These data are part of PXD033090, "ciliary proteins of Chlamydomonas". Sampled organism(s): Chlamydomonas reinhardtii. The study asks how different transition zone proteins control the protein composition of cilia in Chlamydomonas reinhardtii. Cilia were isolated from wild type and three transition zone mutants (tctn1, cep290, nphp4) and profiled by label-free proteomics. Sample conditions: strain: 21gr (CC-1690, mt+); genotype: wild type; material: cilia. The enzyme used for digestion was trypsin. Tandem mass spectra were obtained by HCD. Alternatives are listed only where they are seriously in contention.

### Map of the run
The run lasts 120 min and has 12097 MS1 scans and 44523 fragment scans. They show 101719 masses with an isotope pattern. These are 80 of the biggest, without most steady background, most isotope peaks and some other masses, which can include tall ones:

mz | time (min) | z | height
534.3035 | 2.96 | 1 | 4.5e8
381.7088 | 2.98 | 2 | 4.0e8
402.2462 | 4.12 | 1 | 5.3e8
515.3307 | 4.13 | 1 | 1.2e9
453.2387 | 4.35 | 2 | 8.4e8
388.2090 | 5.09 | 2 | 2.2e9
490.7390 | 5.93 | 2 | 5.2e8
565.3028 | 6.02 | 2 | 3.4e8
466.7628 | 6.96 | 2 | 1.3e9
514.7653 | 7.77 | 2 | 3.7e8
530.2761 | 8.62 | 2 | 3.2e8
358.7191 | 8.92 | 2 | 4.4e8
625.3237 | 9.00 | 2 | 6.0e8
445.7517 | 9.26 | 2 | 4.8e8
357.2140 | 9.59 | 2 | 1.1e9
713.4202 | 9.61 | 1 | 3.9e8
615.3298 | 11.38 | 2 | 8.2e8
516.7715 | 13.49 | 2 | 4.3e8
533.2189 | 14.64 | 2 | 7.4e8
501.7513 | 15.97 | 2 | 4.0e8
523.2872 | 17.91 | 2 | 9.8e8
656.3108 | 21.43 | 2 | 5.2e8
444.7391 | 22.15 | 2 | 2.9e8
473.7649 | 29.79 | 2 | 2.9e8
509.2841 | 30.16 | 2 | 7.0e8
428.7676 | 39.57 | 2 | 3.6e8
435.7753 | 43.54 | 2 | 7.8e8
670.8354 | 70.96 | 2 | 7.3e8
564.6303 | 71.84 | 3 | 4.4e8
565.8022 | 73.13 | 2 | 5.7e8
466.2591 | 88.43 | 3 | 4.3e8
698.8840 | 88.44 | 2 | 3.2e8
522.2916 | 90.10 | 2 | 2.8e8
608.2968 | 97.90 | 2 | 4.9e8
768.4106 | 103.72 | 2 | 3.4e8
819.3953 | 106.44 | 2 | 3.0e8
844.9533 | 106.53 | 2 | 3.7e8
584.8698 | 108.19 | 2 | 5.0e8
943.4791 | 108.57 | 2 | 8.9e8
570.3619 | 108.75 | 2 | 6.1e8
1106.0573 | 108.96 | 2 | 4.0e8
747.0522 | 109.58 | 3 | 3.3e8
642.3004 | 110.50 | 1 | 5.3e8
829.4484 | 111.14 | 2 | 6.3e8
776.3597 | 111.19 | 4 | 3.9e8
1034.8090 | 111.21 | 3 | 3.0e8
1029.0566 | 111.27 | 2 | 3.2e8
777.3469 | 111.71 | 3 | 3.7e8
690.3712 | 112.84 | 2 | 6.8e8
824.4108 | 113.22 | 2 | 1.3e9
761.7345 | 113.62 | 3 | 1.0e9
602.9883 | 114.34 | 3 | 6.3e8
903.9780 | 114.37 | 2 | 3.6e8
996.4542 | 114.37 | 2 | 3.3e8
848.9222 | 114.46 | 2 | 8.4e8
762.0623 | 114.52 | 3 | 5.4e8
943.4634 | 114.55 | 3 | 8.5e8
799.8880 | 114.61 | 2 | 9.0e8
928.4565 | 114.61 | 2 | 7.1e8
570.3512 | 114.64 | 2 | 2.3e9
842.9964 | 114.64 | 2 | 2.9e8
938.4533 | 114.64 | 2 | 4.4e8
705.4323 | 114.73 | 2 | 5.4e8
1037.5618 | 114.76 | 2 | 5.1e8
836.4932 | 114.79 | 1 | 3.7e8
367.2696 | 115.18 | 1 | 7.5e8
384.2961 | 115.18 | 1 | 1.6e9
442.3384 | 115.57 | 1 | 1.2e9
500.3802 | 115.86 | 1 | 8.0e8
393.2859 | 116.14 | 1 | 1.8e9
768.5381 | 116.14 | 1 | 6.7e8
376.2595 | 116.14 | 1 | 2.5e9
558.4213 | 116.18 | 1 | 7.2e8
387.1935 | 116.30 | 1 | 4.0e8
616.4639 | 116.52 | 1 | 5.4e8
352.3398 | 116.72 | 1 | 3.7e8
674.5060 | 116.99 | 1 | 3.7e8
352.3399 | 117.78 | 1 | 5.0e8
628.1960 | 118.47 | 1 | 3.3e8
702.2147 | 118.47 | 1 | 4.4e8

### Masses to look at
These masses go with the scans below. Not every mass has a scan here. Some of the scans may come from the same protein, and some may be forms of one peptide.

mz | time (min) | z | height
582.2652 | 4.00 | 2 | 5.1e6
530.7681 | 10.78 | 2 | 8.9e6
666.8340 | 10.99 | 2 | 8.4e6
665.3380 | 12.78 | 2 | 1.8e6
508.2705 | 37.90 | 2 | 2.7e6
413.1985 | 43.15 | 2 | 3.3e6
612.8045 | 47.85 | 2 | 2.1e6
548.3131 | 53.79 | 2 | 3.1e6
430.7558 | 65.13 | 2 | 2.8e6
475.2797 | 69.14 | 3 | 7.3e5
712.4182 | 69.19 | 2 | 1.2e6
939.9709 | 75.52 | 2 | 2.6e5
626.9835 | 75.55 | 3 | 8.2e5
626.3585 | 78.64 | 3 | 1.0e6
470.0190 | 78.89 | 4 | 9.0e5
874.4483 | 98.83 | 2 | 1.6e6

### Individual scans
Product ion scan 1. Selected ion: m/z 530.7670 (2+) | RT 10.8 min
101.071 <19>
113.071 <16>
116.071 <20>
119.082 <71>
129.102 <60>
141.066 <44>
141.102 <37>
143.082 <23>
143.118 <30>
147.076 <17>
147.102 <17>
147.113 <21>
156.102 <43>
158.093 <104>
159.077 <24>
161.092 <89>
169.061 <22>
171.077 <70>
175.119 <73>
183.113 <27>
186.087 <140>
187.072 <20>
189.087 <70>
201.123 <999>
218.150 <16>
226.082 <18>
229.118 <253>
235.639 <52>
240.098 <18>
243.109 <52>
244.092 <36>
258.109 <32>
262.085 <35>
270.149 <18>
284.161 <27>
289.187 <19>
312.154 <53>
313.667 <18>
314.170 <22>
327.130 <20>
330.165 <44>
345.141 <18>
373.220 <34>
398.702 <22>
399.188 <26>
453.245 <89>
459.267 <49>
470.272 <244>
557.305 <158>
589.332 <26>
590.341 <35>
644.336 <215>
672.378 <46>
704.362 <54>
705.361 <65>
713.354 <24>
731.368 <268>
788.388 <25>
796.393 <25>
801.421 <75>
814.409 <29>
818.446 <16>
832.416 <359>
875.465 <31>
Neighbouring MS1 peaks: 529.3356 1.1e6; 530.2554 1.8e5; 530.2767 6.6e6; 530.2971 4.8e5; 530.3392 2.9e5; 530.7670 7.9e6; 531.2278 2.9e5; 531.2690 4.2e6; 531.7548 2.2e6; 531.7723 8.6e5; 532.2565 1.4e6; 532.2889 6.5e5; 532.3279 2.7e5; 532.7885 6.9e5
Proposed sequence: DITSSSPPTR
Assignment confidence: 99%
Other possibilities: -
Source protein: TmcB/TmcC TPR repeats domain-containing protein (CHLRE_01g003950v5, A0A2K3E4X2)
Peak identities:
mz,ion
175.119,y1
373.220,y3
470.272,y4
557.305,y5
644.336,y6
731.368,y7
832.416,y8
229.118,b2
330.165,b3
158.093,y1-NH3
453.245,y4-NH3
270.149,y5-H2O++
313.667,y6-H2O++
713.354,y7-H2O
814.409,y8-H2O
312.154,b3-H2O
399.188,b4-H2O
201.123,a2
161.092,internal TS-CO
171.077,internal TS-H2O
189.087,internal TS

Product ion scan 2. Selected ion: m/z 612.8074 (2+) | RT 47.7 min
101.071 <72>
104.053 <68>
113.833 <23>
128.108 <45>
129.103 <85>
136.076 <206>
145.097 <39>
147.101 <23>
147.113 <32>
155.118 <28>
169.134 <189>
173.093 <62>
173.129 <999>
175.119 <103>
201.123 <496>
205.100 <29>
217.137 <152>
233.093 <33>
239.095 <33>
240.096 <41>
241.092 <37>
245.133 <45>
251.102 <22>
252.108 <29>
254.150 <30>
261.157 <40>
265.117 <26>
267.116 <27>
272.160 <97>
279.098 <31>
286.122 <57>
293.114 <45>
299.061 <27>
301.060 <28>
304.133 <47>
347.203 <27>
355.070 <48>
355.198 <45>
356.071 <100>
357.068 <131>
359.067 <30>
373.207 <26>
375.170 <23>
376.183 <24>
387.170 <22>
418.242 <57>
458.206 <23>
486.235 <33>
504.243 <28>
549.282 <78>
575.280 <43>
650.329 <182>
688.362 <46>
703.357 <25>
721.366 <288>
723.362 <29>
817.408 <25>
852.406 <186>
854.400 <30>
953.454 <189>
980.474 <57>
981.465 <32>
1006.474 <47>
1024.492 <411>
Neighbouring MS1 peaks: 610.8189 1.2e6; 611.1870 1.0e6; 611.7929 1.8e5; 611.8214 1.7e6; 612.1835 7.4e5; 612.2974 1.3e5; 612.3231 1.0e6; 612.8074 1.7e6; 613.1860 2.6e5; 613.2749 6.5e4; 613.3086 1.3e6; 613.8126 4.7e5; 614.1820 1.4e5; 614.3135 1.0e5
Proposed sequence: TVATMATMATAR
Assignment confidence: 99%
Other possibilities: -
Source protein: TmcB/TmcC TPR repeats domain-containing protein (CHLRE_01g003950v5, A0A2K3E4X2)
Peak identities:
mz,ion
175.119,y1
347.203,y3
418.242,y4
549.282,y5
650.329,y6
721.366,y7
852.406,y8
953.454,y9
1024.492,y10
201.123,b2
272.160,b3
373.207,b4
504.243,b5
575.280,b6
703.357,y7-H2O
1006.474,y10-H2O
254.150,b3-H2O
355.198,b4-H2O
486.235,b5-H2O
173.129,a2
145.097,internal AT-CO
173.093,internal AT
205.100,internal TM-CO
233.093,internal TM
286.122,internal ATM-H2O
304.133,internal ATM
375.170,internal ATMA
104.053,Imm-M

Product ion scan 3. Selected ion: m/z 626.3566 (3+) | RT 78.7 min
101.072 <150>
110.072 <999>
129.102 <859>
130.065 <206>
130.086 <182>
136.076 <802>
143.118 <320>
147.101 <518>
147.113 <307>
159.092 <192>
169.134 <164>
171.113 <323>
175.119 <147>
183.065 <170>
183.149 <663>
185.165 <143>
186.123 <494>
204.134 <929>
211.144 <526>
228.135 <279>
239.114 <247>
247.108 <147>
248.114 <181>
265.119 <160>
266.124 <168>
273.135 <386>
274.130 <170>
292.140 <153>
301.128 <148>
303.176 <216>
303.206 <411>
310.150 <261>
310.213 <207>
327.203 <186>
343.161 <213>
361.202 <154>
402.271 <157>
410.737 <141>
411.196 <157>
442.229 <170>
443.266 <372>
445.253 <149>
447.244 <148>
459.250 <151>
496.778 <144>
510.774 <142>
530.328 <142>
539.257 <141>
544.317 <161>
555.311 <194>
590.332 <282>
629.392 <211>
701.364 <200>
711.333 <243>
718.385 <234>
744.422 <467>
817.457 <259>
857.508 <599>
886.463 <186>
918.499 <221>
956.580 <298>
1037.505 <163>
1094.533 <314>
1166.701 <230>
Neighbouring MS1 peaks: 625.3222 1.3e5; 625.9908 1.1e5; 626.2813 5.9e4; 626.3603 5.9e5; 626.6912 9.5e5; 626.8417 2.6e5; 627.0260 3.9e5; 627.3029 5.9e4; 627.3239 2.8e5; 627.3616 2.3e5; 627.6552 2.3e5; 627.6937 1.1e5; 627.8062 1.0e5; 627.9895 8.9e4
Proposed sequence: ATHTDGKPLVLDVQVVGK
Assignment confidence: 99%
Other possibilities: -
Source protein: TmcB/TmcC TPR repeats domain-containing protein (CHLRE_01g003950v5, A0A2K3E4X2)
Peak identities:
mz,ion
147.113,y1
204.134,y2
303.206,y3
402.271,y4
530.328,y5
629.392,y6
744.422,y7
857.508,y8
956.580,y9
1166.701,y11
310.150,b3
411.196,b4
711.333,b7
510.774,b10++
129.102,y1-H2O
130.086,y1-NH3
186.123,y2-H2O
292.140,b3-H2O
310.213,internal PLV
327.203,internal VQV
343.161,internal DVQ
442.229,internal DVQV
101.072,Imm-Q
110.072,Imm-H

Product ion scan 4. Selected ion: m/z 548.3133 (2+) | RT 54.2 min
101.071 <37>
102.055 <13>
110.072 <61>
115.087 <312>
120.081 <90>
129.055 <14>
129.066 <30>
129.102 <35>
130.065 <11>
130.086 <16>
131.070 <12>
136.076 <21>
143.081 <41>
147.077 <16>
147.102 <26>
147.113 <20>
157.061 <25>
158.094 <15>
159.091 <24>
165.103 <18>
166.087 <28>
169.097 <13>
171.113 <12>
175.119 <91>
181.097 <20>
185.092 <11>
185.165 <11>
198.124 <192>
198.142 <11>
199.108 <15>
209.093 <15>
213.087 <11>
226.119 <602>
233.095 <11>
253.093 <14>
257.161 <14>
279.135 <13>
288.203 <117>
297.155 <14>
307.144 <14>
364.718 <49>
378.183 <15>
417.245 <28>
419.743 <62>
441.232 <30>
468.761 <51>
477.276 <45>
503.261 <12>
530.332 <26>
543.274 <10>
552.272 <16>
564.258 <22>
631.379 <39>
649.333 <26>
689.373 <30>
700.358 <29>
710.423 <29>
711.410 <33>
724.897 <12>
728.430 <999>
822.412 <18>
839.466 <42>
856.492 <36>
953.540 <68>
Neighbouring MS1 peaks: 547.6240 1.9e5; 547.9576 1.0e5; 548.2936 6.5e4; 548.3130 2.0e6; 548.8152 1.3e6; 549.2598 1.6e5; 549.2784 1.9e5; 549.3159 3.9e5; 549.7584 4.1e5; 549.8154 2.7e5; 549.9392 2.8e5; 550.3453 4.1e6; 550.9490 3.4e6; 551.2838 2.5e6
Proposed sequence: AAPQPTLELR
Assignment confidence: 99%
Other possibilities: -
Source protein: TmcB/TmcC TPR repeats domain-containing protein (CHLRE_01g003950v5, A0A2K3E4X2)
Peak identities:
mz,ion
175.119,y1
288.203,y2
417.245,y3
530.332,y4
631.379,y5
728.430,y6
364.718,y6++
856.492,y7
953.540,y8
477.276,y8++
143.081,b2
158.094,y1-NH3
710.423,y6-H2O
711.410,y6-NH3
839.466,y7-NH3
419.743,y7-H2O++
468.761,y8-NH3++
115.087,a2
169.097,internal AP
171.113,internal PT-CO
181.097,internal PT-H2O
198.124,internal PQ-CO
199.108,internal PT
226.119,internal PQ
297.155,internal APQ
441.232,internal PTLE
101.071,Imm-Q
102.055,Imm-E

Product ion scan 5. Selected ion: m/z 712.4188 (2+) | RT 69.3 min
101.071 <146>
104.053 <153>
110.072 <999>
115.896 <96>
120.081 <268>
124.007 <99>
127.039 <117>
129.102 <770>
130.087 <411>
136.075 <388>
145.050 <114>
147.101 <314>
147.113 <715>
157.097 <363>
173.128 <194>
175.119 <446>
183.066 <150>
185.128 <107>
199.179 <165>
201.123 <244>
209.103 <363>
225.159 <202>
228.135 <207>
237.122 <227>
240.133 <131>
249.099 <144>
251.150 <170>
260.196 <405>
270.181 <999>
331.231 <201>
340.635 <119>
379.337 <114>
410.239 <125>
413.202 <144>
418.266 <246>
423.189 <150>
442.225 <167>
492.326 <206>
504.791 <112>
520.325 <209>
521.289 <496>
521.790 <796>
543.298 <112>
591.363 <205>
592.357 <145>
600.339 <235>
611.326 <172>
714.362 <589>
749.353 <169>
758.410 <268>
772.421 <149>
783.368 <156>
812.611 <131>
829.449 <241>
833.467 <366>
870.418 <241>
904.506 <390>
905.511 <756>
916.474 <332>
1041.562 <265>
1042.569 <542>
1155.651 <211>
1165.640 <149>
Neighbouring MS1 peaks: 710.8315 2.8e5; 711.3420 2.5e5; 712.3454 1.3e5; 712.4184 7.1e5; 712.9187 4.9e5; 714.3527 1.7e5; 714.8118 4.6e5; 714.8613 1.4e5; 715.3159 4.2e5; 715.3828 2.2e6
Proposed sequence: GVILHASTGVASALK
Assignment confidence: 99%
Other possibilities: -
Source protein: TmcB/TmcC TPR repeats domain-containing protein (CHLRE_01g003950v5, A0A2K3E4X2)
Peak identities:
mz,ion
147.113,y1
260.196,y2
331.231,y3
418.266,y4
833.467,y9
904.506,y10
1041.562,y11
521.289,y11++
157.097,b2
270.181,b3
520.325,b5
591.363,b6
130.087,y1-NH3
129.102,a2
492.326,a5
228.135,internal GVA
110.072,Imm-H

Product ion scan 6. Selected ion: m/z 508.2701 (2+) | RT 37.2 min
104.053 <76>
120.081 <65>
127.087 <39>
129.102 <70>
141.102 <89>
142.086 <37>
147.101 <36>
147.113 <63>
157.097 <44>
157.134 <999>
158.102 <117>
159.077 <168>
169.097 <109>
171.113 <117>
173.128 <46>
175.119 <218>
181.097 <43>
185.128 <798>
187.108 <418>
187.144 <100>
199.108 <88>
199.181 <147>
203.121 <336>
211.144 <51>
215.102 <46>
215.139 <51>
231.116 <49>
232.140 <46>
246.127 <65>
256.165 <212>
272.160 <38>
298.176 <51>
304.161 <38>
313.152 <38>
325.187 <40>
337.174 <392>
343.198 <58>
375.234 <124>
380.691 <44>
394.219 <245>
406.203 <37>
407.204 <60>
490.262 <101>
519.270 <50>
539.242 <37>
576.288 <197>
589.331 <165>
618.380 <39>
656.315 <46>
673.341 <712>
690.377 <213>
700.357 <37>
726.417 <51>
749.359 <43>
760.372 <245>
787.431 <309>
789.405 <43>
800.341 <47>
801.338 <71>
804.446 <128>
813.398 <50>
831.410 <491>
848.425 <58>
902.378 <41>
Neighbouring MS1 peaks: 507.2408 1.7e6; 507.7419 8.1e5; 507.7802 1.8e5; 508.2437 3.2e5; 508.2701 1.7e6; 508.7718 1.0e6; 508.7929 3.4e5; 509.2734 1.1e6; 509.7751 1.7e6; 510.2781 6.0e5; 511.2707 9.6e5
Proposed sequence: ALASPGASWR
Assignment confidence: 99%
Other possibilities: -
Source protein: TmcB/TmcC TPR repeats domain-containing protein (CHLRE_01g003950v5, A0A2K3E4X2)
Peak identities:
mz,ion
175.119,y1
519.270,y4
576.288,y5
673.341,y6
337.174,y6++
760.372,y7
380.691,y7++
831.410,y8
185.128,b2
256.165,b3
343.198,b4
656.315,y6-NH3
813.398,y8-H2O
407.204,y8-H2O++
325.187,b4-H2O
157.134,a2
159.077,internal AS
272.160,internal LAS
313.152,internal ASPG

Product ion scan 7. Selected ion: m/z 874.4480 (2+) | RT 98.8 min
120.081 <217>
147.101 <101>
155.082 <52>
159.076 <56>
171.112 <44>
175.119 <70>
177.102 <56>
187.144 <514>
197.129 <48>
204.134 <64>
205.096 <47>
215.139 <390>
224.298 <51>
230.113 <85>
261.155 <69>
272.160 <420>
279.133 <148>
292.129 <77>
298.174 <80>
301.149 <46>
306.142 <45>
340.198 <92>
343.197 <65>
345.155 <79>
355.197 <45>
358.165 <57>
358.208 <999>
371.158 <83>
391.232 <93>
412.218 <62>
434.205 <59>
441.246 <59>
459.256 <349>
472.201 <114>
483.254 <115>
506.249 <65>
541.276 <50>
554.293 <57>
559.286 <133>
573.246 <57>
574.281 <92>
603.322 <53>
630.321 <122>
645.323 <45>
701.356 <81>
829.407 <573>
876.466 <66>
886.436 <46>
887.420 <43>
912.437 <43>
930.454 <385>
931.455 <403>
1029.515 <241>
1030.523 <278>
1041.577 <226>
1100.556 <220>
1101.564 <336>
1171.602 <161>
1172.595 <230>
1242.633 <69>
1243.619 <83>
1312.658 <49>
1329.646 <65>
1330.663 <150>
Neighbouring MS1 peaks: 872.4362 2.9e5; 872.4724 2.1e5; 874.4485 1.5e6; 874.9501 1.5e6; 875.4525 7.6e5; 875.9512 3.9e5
Proposed sequence: TLGFSAAAVTPSADTPGGK
Assignment confidence: 99%
Other possibilities: -
Source protein: TmcB/TmcC TPR repeats domain-containing protein (CHLRE_01g003950v5, A0A2K3E4X2)
Peak identities:
mz,ion
204.134,y2
261.155,y3
358.208,y4
459.256,y5
574.281,y6
645.323,y7
829.407,y9
930.454,y10
1029.515,y11
1100.556,y12
1171.602,y13
1242.633,y14
215.139,b2
272.160,b3
340.198,y4-H2O
441.246,y5-H2O
912.437,y10-H2O
197.129,b2-H2O
559.286,b6-H2O
630.321,b7-H2O
701.356,b8-H2O
187.144,a2
155.082,internal PG
159.076,internal SA
171.112,internal LG
177.102,internal GF-CO
205.096,internal GF
230.113,internal SAA
292.129,internal GFS
298.174,internal VTP
301.149,internal SAAA
306.142,internal FSA
343.197,internal AAVT
371.158,internal PSAD
472.201,internal PSADT
120.081,Imm-F
931.455,y10 iso1
1030.523,y11 iso1
1172.595,y13 iso1

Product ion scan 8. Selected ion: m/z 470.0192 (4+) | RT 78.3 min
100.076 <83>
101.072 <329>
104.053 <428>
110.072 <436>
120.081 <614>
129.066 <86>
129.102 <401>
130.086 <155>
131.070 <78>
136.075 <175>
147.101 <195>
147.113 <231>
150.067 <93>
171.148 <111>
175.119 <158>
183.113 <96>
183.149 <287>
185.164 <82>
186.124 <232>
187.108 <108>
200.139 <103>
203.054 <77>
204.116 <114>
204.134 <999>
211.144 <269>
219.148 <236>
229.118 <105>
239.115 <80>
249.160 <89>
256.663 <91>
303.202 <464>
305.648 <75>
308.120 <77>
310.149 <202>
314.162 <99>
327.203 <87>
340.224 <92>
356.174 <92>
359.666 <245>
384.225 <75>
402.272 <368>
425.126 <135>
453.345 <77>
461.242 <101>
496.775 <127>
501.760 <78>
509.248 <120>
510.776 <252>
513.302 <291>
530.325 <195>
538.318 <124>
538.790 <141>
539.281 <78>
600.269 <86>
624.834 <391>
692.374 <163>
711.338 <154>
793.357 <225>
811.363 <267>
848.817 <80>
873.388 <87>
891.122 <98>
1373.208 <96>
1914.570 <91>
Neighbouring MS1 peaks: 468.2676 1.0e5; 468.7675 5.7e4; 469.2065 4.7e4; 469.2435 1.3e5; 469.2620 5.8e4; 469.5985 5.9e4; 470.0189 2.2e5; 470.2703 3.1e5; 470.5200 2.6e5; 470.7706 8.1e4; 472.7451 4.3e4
The same neutral mass as scan 3, in a different charge state and at about the same time. The peaks in common include that scan's b3, b7, b10++, y1, y2, y3, y4 and y5.
Proposed sequence: ATHTDGKPLVLDVQVVGK
Assignment confidence: 99%
Other possibilities: -
Source protein: TmcB/TmcC TPR repeats domain-containing protein (CHLRE_01g003950v5, A0A2K3E4X2)
Peak identities:
mz,ion
147.113,y1
204.134,y2
303.202,y3
402.272,y4
530.325,y5
310.149,b3
711.338,b7
356.174,b7++
461.242,b9++
510.776,b10++
624.834,b12++
129.102,y1-H2O
130.086,y1-NH3
186.124,y2-H2O
187.108,y2-NH3
513.302,y5-NH3
327.203,internal VQV
384.225,internal QVVG
101.072,Imm-Q
110.072,Imm-H

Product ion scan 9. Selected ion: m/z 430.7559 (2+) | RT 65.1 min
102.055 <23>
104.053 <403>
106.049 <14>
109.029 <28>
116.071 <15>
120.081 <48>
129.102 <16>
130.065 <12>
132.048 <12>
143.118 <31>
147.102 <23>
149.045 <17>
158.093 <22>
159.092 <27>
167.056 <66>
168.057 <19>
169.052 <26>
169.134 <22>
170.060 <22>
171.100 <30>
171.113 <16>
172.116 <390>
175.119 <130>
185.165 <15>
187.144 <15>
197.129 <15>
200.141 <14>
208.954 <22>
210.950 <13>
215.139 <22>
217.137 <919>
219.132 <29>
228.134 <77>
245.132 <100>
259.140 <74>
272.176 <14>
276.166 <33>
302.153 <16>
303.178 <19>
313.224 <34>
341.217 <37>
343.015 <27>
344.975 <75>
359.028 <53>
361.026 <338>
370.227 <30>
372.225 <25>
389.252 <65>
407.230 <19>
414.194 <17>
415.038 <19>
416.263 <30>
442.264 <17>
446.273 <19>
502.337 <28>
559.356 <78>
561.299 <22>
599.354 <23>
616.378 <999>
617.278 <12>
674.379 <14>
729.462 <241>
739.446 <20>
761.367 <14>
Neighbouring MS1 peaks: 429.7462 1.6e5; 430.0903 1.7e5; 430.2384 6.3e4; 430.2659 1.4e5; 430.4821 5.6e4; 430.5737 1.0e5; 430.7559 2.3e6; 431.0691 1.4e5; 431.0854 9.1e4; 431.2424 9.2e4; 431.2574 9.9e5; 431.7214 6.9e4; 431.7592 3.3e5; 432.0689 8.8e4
Proposed sequence: MLGGLITR
Assignment confidence: 99%
Other possibilities: -
Source protein: TmcB/TmcC TPR repeats domain-containing protein (CHLRE_01g003950v5, A0A2K3E4X2)
Peak identities:
mz,ion
175.119,y1
276.166,y2
389.252,y3
502.337,y4
559.356,y5
616.378,y6
729.462,y7
245.132,b2
302.153,b3
158.093,y1-NH3
259.140,y2-NH3
372.225,y3-NH3
599.354,y6-NH3
217.137,a2
143.118,internal LG-CO
171.113,internal LG
187.144,internal IT-CO
197.129,internal IT-H2O
215.139,internal IT
228.134,internal LGG
341.217,internal LGGL
104.053,Imm-M

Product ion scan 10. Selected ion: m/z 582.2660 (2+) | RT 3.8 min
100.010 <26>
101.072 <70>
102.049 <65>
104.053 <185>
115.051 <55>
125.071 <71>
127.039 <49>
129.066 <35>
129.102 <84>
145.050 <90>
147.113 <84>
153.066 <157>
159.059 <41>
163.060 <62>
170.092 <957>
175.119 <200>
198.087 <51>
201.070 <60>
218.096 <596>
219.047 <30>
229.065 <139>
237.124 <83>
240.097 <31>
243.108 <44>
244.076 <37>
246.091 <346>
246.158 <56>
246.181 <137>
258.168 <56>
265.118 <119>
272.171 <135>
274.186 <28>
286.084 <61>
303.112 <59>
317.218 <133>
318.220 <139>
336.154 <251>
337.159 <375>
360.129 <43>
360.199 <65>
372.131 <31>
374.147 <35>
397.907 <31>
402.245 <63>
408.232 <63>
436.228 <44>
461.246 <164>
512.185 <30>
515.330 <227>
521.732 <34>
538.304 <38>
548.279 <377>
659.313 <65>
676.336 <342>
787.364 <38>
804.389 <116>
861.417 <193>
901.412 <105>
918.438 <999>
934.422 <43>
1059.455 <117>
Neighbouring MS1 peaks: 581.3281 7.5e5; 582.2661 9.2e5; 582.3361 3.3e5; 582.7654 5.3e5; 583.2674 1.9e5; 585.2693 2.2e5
Proposed sequence: NMGGQQSTNAR
Assignment confidence: 99%
Other possibilities: -
Source protein: TmcB/TmcC TPR repeats domain-containing protein (CHLRE_01g003950v5, A0A2K3E4X2)
Peak identities:
mz,ion
175.119,y1
246.158,y2
360.199,y3
461.246,y4
548.279,y5
676.336,y6
804.389,y7
861.417,y8
918.438,y9
246.091,b2
303.112,b3
360.129,b4
659.313,y6-NH3
787.364,y7-NH3
901.412,y9-NH3
229.065,b2-NH3
286.084,b3-NH3
218.096,a2
115.051,internal GG
243.108,internal GGQ
374.147,internal MGGQ
101.072,Imm-Q
104.053,Imm-M

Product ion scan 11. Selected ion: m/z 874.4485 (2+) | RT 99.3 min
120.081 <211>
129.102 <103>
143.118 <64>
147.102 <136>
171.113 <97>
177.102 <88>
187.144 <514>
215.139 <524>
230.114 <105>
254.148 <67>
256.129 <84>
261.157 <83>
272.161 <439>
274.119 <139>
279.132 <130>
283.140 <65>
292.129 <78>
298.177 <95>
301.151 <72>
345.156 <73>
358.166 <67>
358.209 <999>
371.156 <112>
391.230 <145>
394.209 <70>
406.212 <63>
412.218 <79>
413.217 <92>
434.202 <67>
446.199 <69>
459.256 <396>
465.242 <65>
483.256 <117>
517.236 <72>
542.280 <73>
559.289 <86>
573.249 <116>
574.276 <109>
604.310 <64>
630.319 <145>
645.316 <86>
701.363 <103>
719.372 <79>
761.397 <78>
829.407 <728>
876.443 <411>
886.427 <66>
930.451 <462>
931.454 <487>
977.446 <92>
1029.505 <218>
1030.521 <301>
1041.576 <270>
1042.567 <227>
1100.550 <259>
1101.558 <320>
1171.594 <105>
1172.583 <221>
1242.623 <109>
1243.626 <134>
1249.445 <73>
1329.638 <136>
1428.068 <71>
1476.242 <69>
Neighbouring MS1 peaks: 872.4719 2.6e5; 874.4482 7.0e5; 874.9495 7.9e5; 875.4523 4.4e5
Same precursor as scan 7. Recurring here: that scan's y6, y7, y9, y10, y11, y12, y13 and y14.
Proposed sequence: TLGFSAAAVTPSADTPGGK
Assignment confidence: 99%
Other possibilities: -
Source protein: TmcB/TmcC TPR repeats domain-containing protein (CHLRE_01g003950v5, A0A2K3E4X2)
Peak identities:
mz,ion
261.157,y3
358.209,y4
459.256,y5
574.276,y6
645.316,y7
829.407,y9
930.451,y10
1029.505,y11
1100.550,y12
1171.594,y13
1242.623,y14
1329.638,y15
215.139,b2
272.161,b3
719.372,b8
129.102,y1-H2O
542.280,y12-NH3++
254.148,b3-H2O
559.289,b6-H2O
630.319,b7-H2O
701.363,b8-H2O
187.144,a2
143.118,internal LG-CO
171.113,internal LG
230.114,internal SAA
256.129,internal PSA
274.119,internal GFS-H2O
292.129,internal GFS
298.177,internal VTP
301.151,internal SAAA
371.156,internal PSAD
120.081,Imm-F
931.454,y10 iso1
1101.558,y12 iso1
1243.626,y14 iso1

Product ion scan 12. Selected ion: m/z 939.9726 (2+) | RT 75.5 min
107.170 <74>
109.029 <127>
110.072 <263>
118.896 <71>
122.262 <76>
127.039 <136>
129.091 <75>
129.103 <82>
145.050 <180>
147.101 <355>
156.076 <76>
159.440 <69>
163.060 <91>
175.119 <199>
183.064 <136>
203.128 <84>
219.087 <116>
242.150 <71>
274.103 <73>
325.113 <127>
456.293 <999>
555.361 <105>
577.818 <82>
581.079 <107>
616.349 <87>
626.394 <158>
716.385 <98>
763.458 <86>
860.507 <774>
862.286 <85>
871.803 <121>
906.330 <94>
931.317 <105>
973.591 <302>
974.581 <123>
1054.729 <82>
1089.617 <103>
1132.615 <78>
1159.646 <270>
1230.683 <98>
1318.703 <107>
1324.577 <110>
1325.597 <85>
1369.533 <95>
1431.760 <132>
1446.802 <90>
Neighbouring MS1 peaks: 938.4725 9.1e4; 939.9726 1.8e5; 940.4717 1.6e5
Proposed sequence: SSTGDGGSAADLPHAVPLAR
Assignment confidence: 99%
Other possibilities: -
Source protein: TmcB/TmcC TPR repeats domain-containing protein (CHLRE_01g003950v5, A0A2K3E4X2)
Peak identities:
mz,ion
175.119,y1
456.293,y4
555.361,y5
626.394,y6
763.458,y7
860.507,y8
973.591,y9
1159.646,y11
1230.683,y12
1431.760,y15
716.385,y15++
906.330,b11
1324.577,b15
274.103,internal TGD
110.072,Imm-H

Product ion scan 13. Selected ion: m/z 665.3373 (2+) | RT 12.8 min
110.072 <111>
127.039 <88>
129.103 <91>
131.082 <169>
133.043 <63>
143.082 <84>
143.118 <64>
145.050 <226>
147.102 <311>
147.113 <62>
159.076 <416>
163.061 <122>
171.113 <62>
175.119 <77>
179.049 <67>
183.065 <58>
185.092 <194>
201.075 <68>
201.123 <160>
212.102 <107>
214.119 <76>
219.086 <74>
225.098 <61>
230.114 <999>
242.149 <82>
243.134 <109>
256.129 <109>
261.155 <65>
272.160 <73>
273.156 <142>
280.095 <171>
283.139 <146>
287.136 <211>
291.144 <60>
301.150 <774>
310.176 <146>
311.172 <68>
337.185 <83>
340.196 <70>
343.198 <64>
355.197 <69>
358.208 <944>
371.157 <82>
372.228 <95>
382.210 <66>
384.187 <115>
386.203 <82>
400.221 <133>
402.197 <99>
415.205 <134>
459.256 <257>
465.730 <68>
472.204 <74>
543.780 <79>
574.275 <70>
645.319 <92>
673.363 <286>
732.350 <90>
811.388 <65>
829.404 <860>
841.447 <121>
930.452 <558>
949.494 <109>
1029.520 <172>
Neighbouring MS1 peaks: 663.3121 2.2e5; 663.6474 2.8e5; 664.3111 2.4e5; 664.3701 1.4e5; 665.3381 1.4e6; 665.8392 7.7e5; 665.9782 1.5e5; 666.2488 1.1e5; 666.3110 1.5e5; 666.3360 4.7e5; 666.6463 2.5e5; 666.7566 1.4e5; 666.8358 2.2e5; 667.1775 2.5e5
Compared with scan 7, the neutral mass is about 418.22 Da lighter. Recurring here: that scan's y3, y4, y5, y7, y9, y10 and y11.
Proposed sequence: SAAAVTPSADTPGGK
Assignment confidence: 99%
Other possibilities: -
Source protein: TmcB/TmcC TPR repeats domain-containing protein (CHLRE_01g003950v5, A0A2K3E4X2)
Peak identities:
mz,ion
147.113,y1
261.155,y3
358.208,y4
459.256,y5
645.319,y7
732.350,y8
829.404,y9
415.205,y9++
930.452,y10
465.730,y10++
1029.520,y11
159.076,b2
230.114,b3
301.150,b4
400.221,b5
129.103,y1-H2O
340.196,y4-H2O
811.388,y9-H2O
212.102,b3-H2O
283.139,b4-H2O
382.210,b5-H2O
131.082,a2
273.156,a4
143.082,internal AA
143.118,internal AV-CO
171.113,internal AV
185.092,internal PS
201.123,internal VT
214.119,internal AAA
242.149,internal AAV
256.129,internal PSA
272.160,internal AVT
343.198,internal AAVT
371.157,internal PSAD
472.204,internal PSADT

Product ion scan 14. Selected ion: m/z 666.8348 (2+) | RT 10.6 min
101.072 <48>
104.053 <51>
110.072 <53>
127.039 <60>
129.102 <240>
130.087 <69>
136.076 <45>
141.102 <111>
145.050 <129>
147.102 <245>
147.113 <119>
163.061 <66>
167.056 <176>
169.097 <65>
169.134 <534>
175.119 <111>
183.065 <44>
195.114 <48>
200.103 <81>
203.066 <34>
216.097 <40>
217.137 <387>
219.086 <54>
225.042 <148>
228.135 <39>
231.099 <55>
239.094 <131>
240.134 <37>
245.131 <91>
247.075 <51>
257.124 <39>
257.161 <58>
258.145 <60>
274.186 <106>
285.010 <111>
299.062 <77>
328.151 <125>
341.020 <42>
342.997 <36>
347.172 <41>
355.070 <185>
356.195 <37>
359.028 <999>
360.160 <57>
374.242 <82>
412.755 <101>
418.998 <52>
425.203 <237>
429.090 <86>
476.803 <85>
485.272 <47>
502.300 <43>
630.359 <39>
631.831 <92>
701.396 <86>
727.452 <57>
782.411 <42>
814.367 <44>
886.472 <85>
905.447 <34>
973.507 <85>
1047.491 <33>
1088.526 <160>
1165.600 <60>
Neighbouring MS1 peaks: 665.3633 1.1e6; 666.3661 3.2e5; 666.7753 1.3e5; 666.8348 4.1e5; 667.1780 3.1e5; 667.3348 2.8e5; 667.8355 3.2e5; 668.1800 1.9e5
Proposed sequence: LMDSGQAQQVQK
Assignment confidence: 99%
Other possibilities: -
Source protein: TmcB/TmcC TPR repeats domain-containing protein (CHLRE_01g003950v5, A0A2K3E4X2)
Peak identities:
mz,ion
147.113,y1
374.242,y3
502.300,y4
630.359,y5
701.396,y6
886.472,y8
973.507,y9
1088.526,y10
245.131,b2
360.160,b3
129.102,y1-H2O
130.087,y1-NH3
257.161,y2-H2O
258.145,y2-NH3
485.272,y4-NH3
217.137,a2
257.124,internal GQA
356.195,internal QQV
101.072,Imm-Q
104.053,Imm-M

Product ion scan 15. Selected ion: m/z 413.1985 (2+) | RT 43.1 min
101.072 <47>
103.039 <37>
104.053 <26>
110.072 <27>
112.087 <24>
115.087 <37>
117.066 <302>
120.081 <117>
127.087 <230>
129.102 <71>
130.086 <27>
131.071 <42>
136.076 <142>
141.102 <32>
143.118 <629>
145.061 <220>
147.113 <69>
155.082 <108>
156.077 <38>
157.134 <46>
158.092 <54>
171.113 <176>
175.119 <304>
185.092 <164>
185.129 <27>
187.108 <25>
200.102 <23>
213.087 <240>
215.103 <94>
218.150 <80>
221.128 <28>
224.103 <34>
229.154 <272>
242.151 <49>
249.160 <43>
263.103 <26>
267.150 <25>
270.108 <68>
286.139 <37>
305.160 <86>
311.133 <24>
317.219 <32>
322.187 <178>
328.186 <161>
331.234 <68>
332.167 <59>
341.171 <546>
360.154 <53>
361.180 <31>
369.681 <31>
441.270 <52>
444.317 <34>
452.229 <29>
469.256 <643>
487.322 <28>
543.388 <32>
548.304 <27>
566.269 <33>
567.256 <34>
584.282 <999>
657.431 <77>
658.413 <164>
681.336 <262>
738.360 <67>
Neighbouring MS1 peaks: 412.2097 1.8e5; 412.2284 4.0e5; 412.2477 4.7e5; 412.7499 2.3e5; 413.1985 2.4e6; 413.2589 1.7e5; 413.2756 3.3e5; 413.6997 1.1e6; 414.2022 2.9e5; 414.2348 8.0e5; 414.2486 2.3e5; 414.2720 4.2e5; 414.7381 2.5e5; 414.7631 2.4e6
Proposed sequence: SGPDFFR
Assignment confidence: 99%
Other possibilities: -
Source protein: TmcB/TmcC TPR repeats domain-containing protein (CHLRE_01g003950v5, A0A2K3E4X2)
Peak identities:
mz,ion
175.119,y1
322.187,y2
469.256,y3
584.282,y4
681.336,y5
341.171,y5++
738.360,y6
369.681,y6++
145.061,b2
158.092,y1-NH3
305.160,y2-NH3
452.229,y3-NH3
566.269,y4-H2O
567.256,y4-NH3
332.167,y5-H2O++
224.103,b3-H2O
117.066,a2
127.087,internal GP-CO
155.082,internal GP
185.092,internal PD-CO
213.087,internal PD
263.103,internal DF
270.108,internal GPD
360.154,internal PDF
112.087,Imm-R-NH3
120.081,Imm-F

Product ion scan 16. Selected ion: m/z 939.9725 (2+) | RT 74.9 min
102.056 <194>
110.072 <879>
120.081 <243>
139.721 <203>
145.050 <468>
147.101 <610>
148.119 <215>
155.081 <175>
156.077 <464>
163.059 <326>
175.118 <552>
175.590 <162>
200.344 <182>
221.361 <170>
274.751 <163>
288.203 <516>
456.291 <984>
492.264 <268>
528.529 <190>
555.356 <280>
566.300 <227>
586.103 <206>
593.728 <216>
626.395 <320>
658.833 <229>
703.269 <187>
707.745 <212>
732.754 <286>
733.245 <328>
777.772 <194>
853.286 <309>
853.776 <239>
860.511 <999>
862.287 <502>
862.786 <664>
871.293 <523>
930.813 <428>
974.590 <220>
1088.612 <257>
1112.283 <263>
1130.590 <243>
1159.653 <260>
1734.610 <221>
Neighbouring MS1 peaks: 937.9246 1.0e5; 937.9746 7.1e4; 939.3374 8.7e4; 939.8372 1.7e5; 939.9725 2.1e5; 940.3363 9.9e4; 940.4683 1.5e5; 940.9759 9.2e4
The same precursor as scan 12. Recurring here: that scan's y1, y4, y5, y6, y8 and y11.
Proposed sequence: SSTGDGGSAADLPHAVPLAR
Assignment confidence: 90%
Other possibilities: -
Source protein: TmcB/TmcC TPR repeats domain-containing protein (CHLRE_01g003950v5, A0A2K3E4X2)
Peak identities:
mz,ion
175.118,y1
456.291,y4
555.356,y5
626.395,y6
860.511,y8
1088.612,y10
1159.653,y11
110.072,Imm-H

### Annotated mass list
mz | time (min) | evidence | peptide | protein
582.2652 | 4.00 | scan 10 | NMGGQQSTNAR | TmcB/TmcC TPR repeats domain-containing protein (A0A2K3E4X2)
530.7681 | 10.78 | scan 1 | DITSSSPPTR | TmcB/TmcC TPR repeats domain-containing protein (A0A2K3E4X2)
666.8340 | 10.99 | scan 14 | LMDSGQAQQVQK | TmcB/TmcC TPR repeats domain-containing protein (A0A2K3E4X2)
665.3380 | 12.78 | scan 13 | SAAAVTPSADTPGGK | TmcB/TmcC TPR repeats domain-containing protein (A0A2K3E4X2)
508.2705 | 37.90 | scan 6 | ALASPGASWR | TmcB/TmcC TPR repeats domain-containing protein (A0A2K3E4X2)
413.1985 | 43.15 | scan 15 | SGPDFFR | TmcB/TmcC TPR repeats domain-containing protein (A0A2K3E4X2)
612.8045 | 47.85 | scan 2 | TVATMATMATAR | TmcB/TmcC TPR repeats domain-containing protein (A0A2K3E4X2)
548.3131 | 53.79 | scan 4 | AAPQPTLELR | TmcB/TmcC TPR repeats domain-containing protein (A0A2K3E4X2)
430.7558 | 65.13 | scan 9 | MLGGLITR | TmcB/TmcC TPR repeats domain-containing protein (A0A2K3E4X2)
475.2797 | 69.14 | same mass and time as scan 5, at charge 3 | GVILHASTGVASALK | TmcB/TmcC TPR repeats domain-containing protein (A0A2K3E4X2)
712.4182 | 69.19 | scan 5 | GVILHASTGVASALK | TmcB/TmcC TPR repeats domain-containing protein (A0A2K3E4X2)
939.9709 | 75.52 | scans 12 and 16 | SSTGDGGSAADLPHAVPLAR | TmcB/TmcC TPR repeats domain-containing protein (A0A2K3E4X2)
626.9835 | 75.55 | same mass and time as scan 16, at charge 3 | SSTGDGGSAADLPHAVPLAR | TmcB/TmcC TPR repeats domain-containing protein (A0A2K3E4X2)
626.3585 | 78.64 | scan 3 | ATHTDGKPLVLDVQVVGK | TmcB/TmcC TPR repeats domain-containing protein (A0A2K3E4X2)
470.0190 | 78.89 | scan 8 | ATHTDGKPLVLDVQVVGK | TmcB/TmcC TPR repeats domain-containing protein (A0A2K3E4X2)
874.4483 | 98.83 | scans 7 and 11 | TLGFSAAAVTPSADTPGGK | TmcB/TmcC TPR repeats domain-containing protein (A0A2K3E4X2)

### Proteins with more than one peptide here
- Scans 1, 2, 3, 4, 5, 6, 7, 8, 9, 10, 11, 12, 13, 14, 15 and 16: 13 peptides of TmcB/TmcC TPR repeats domain-containing protein (CHLRE_01g003950v5, A0A2K3E4X2). These scans cover residues 903-917, 990-999, 1007-1016, 1119-1136, 1146-1156, 1277-1294, 1508-1527, 1629-1640, 1692-1703, 1879-1885 and 2010-2028 of its 2513 residues.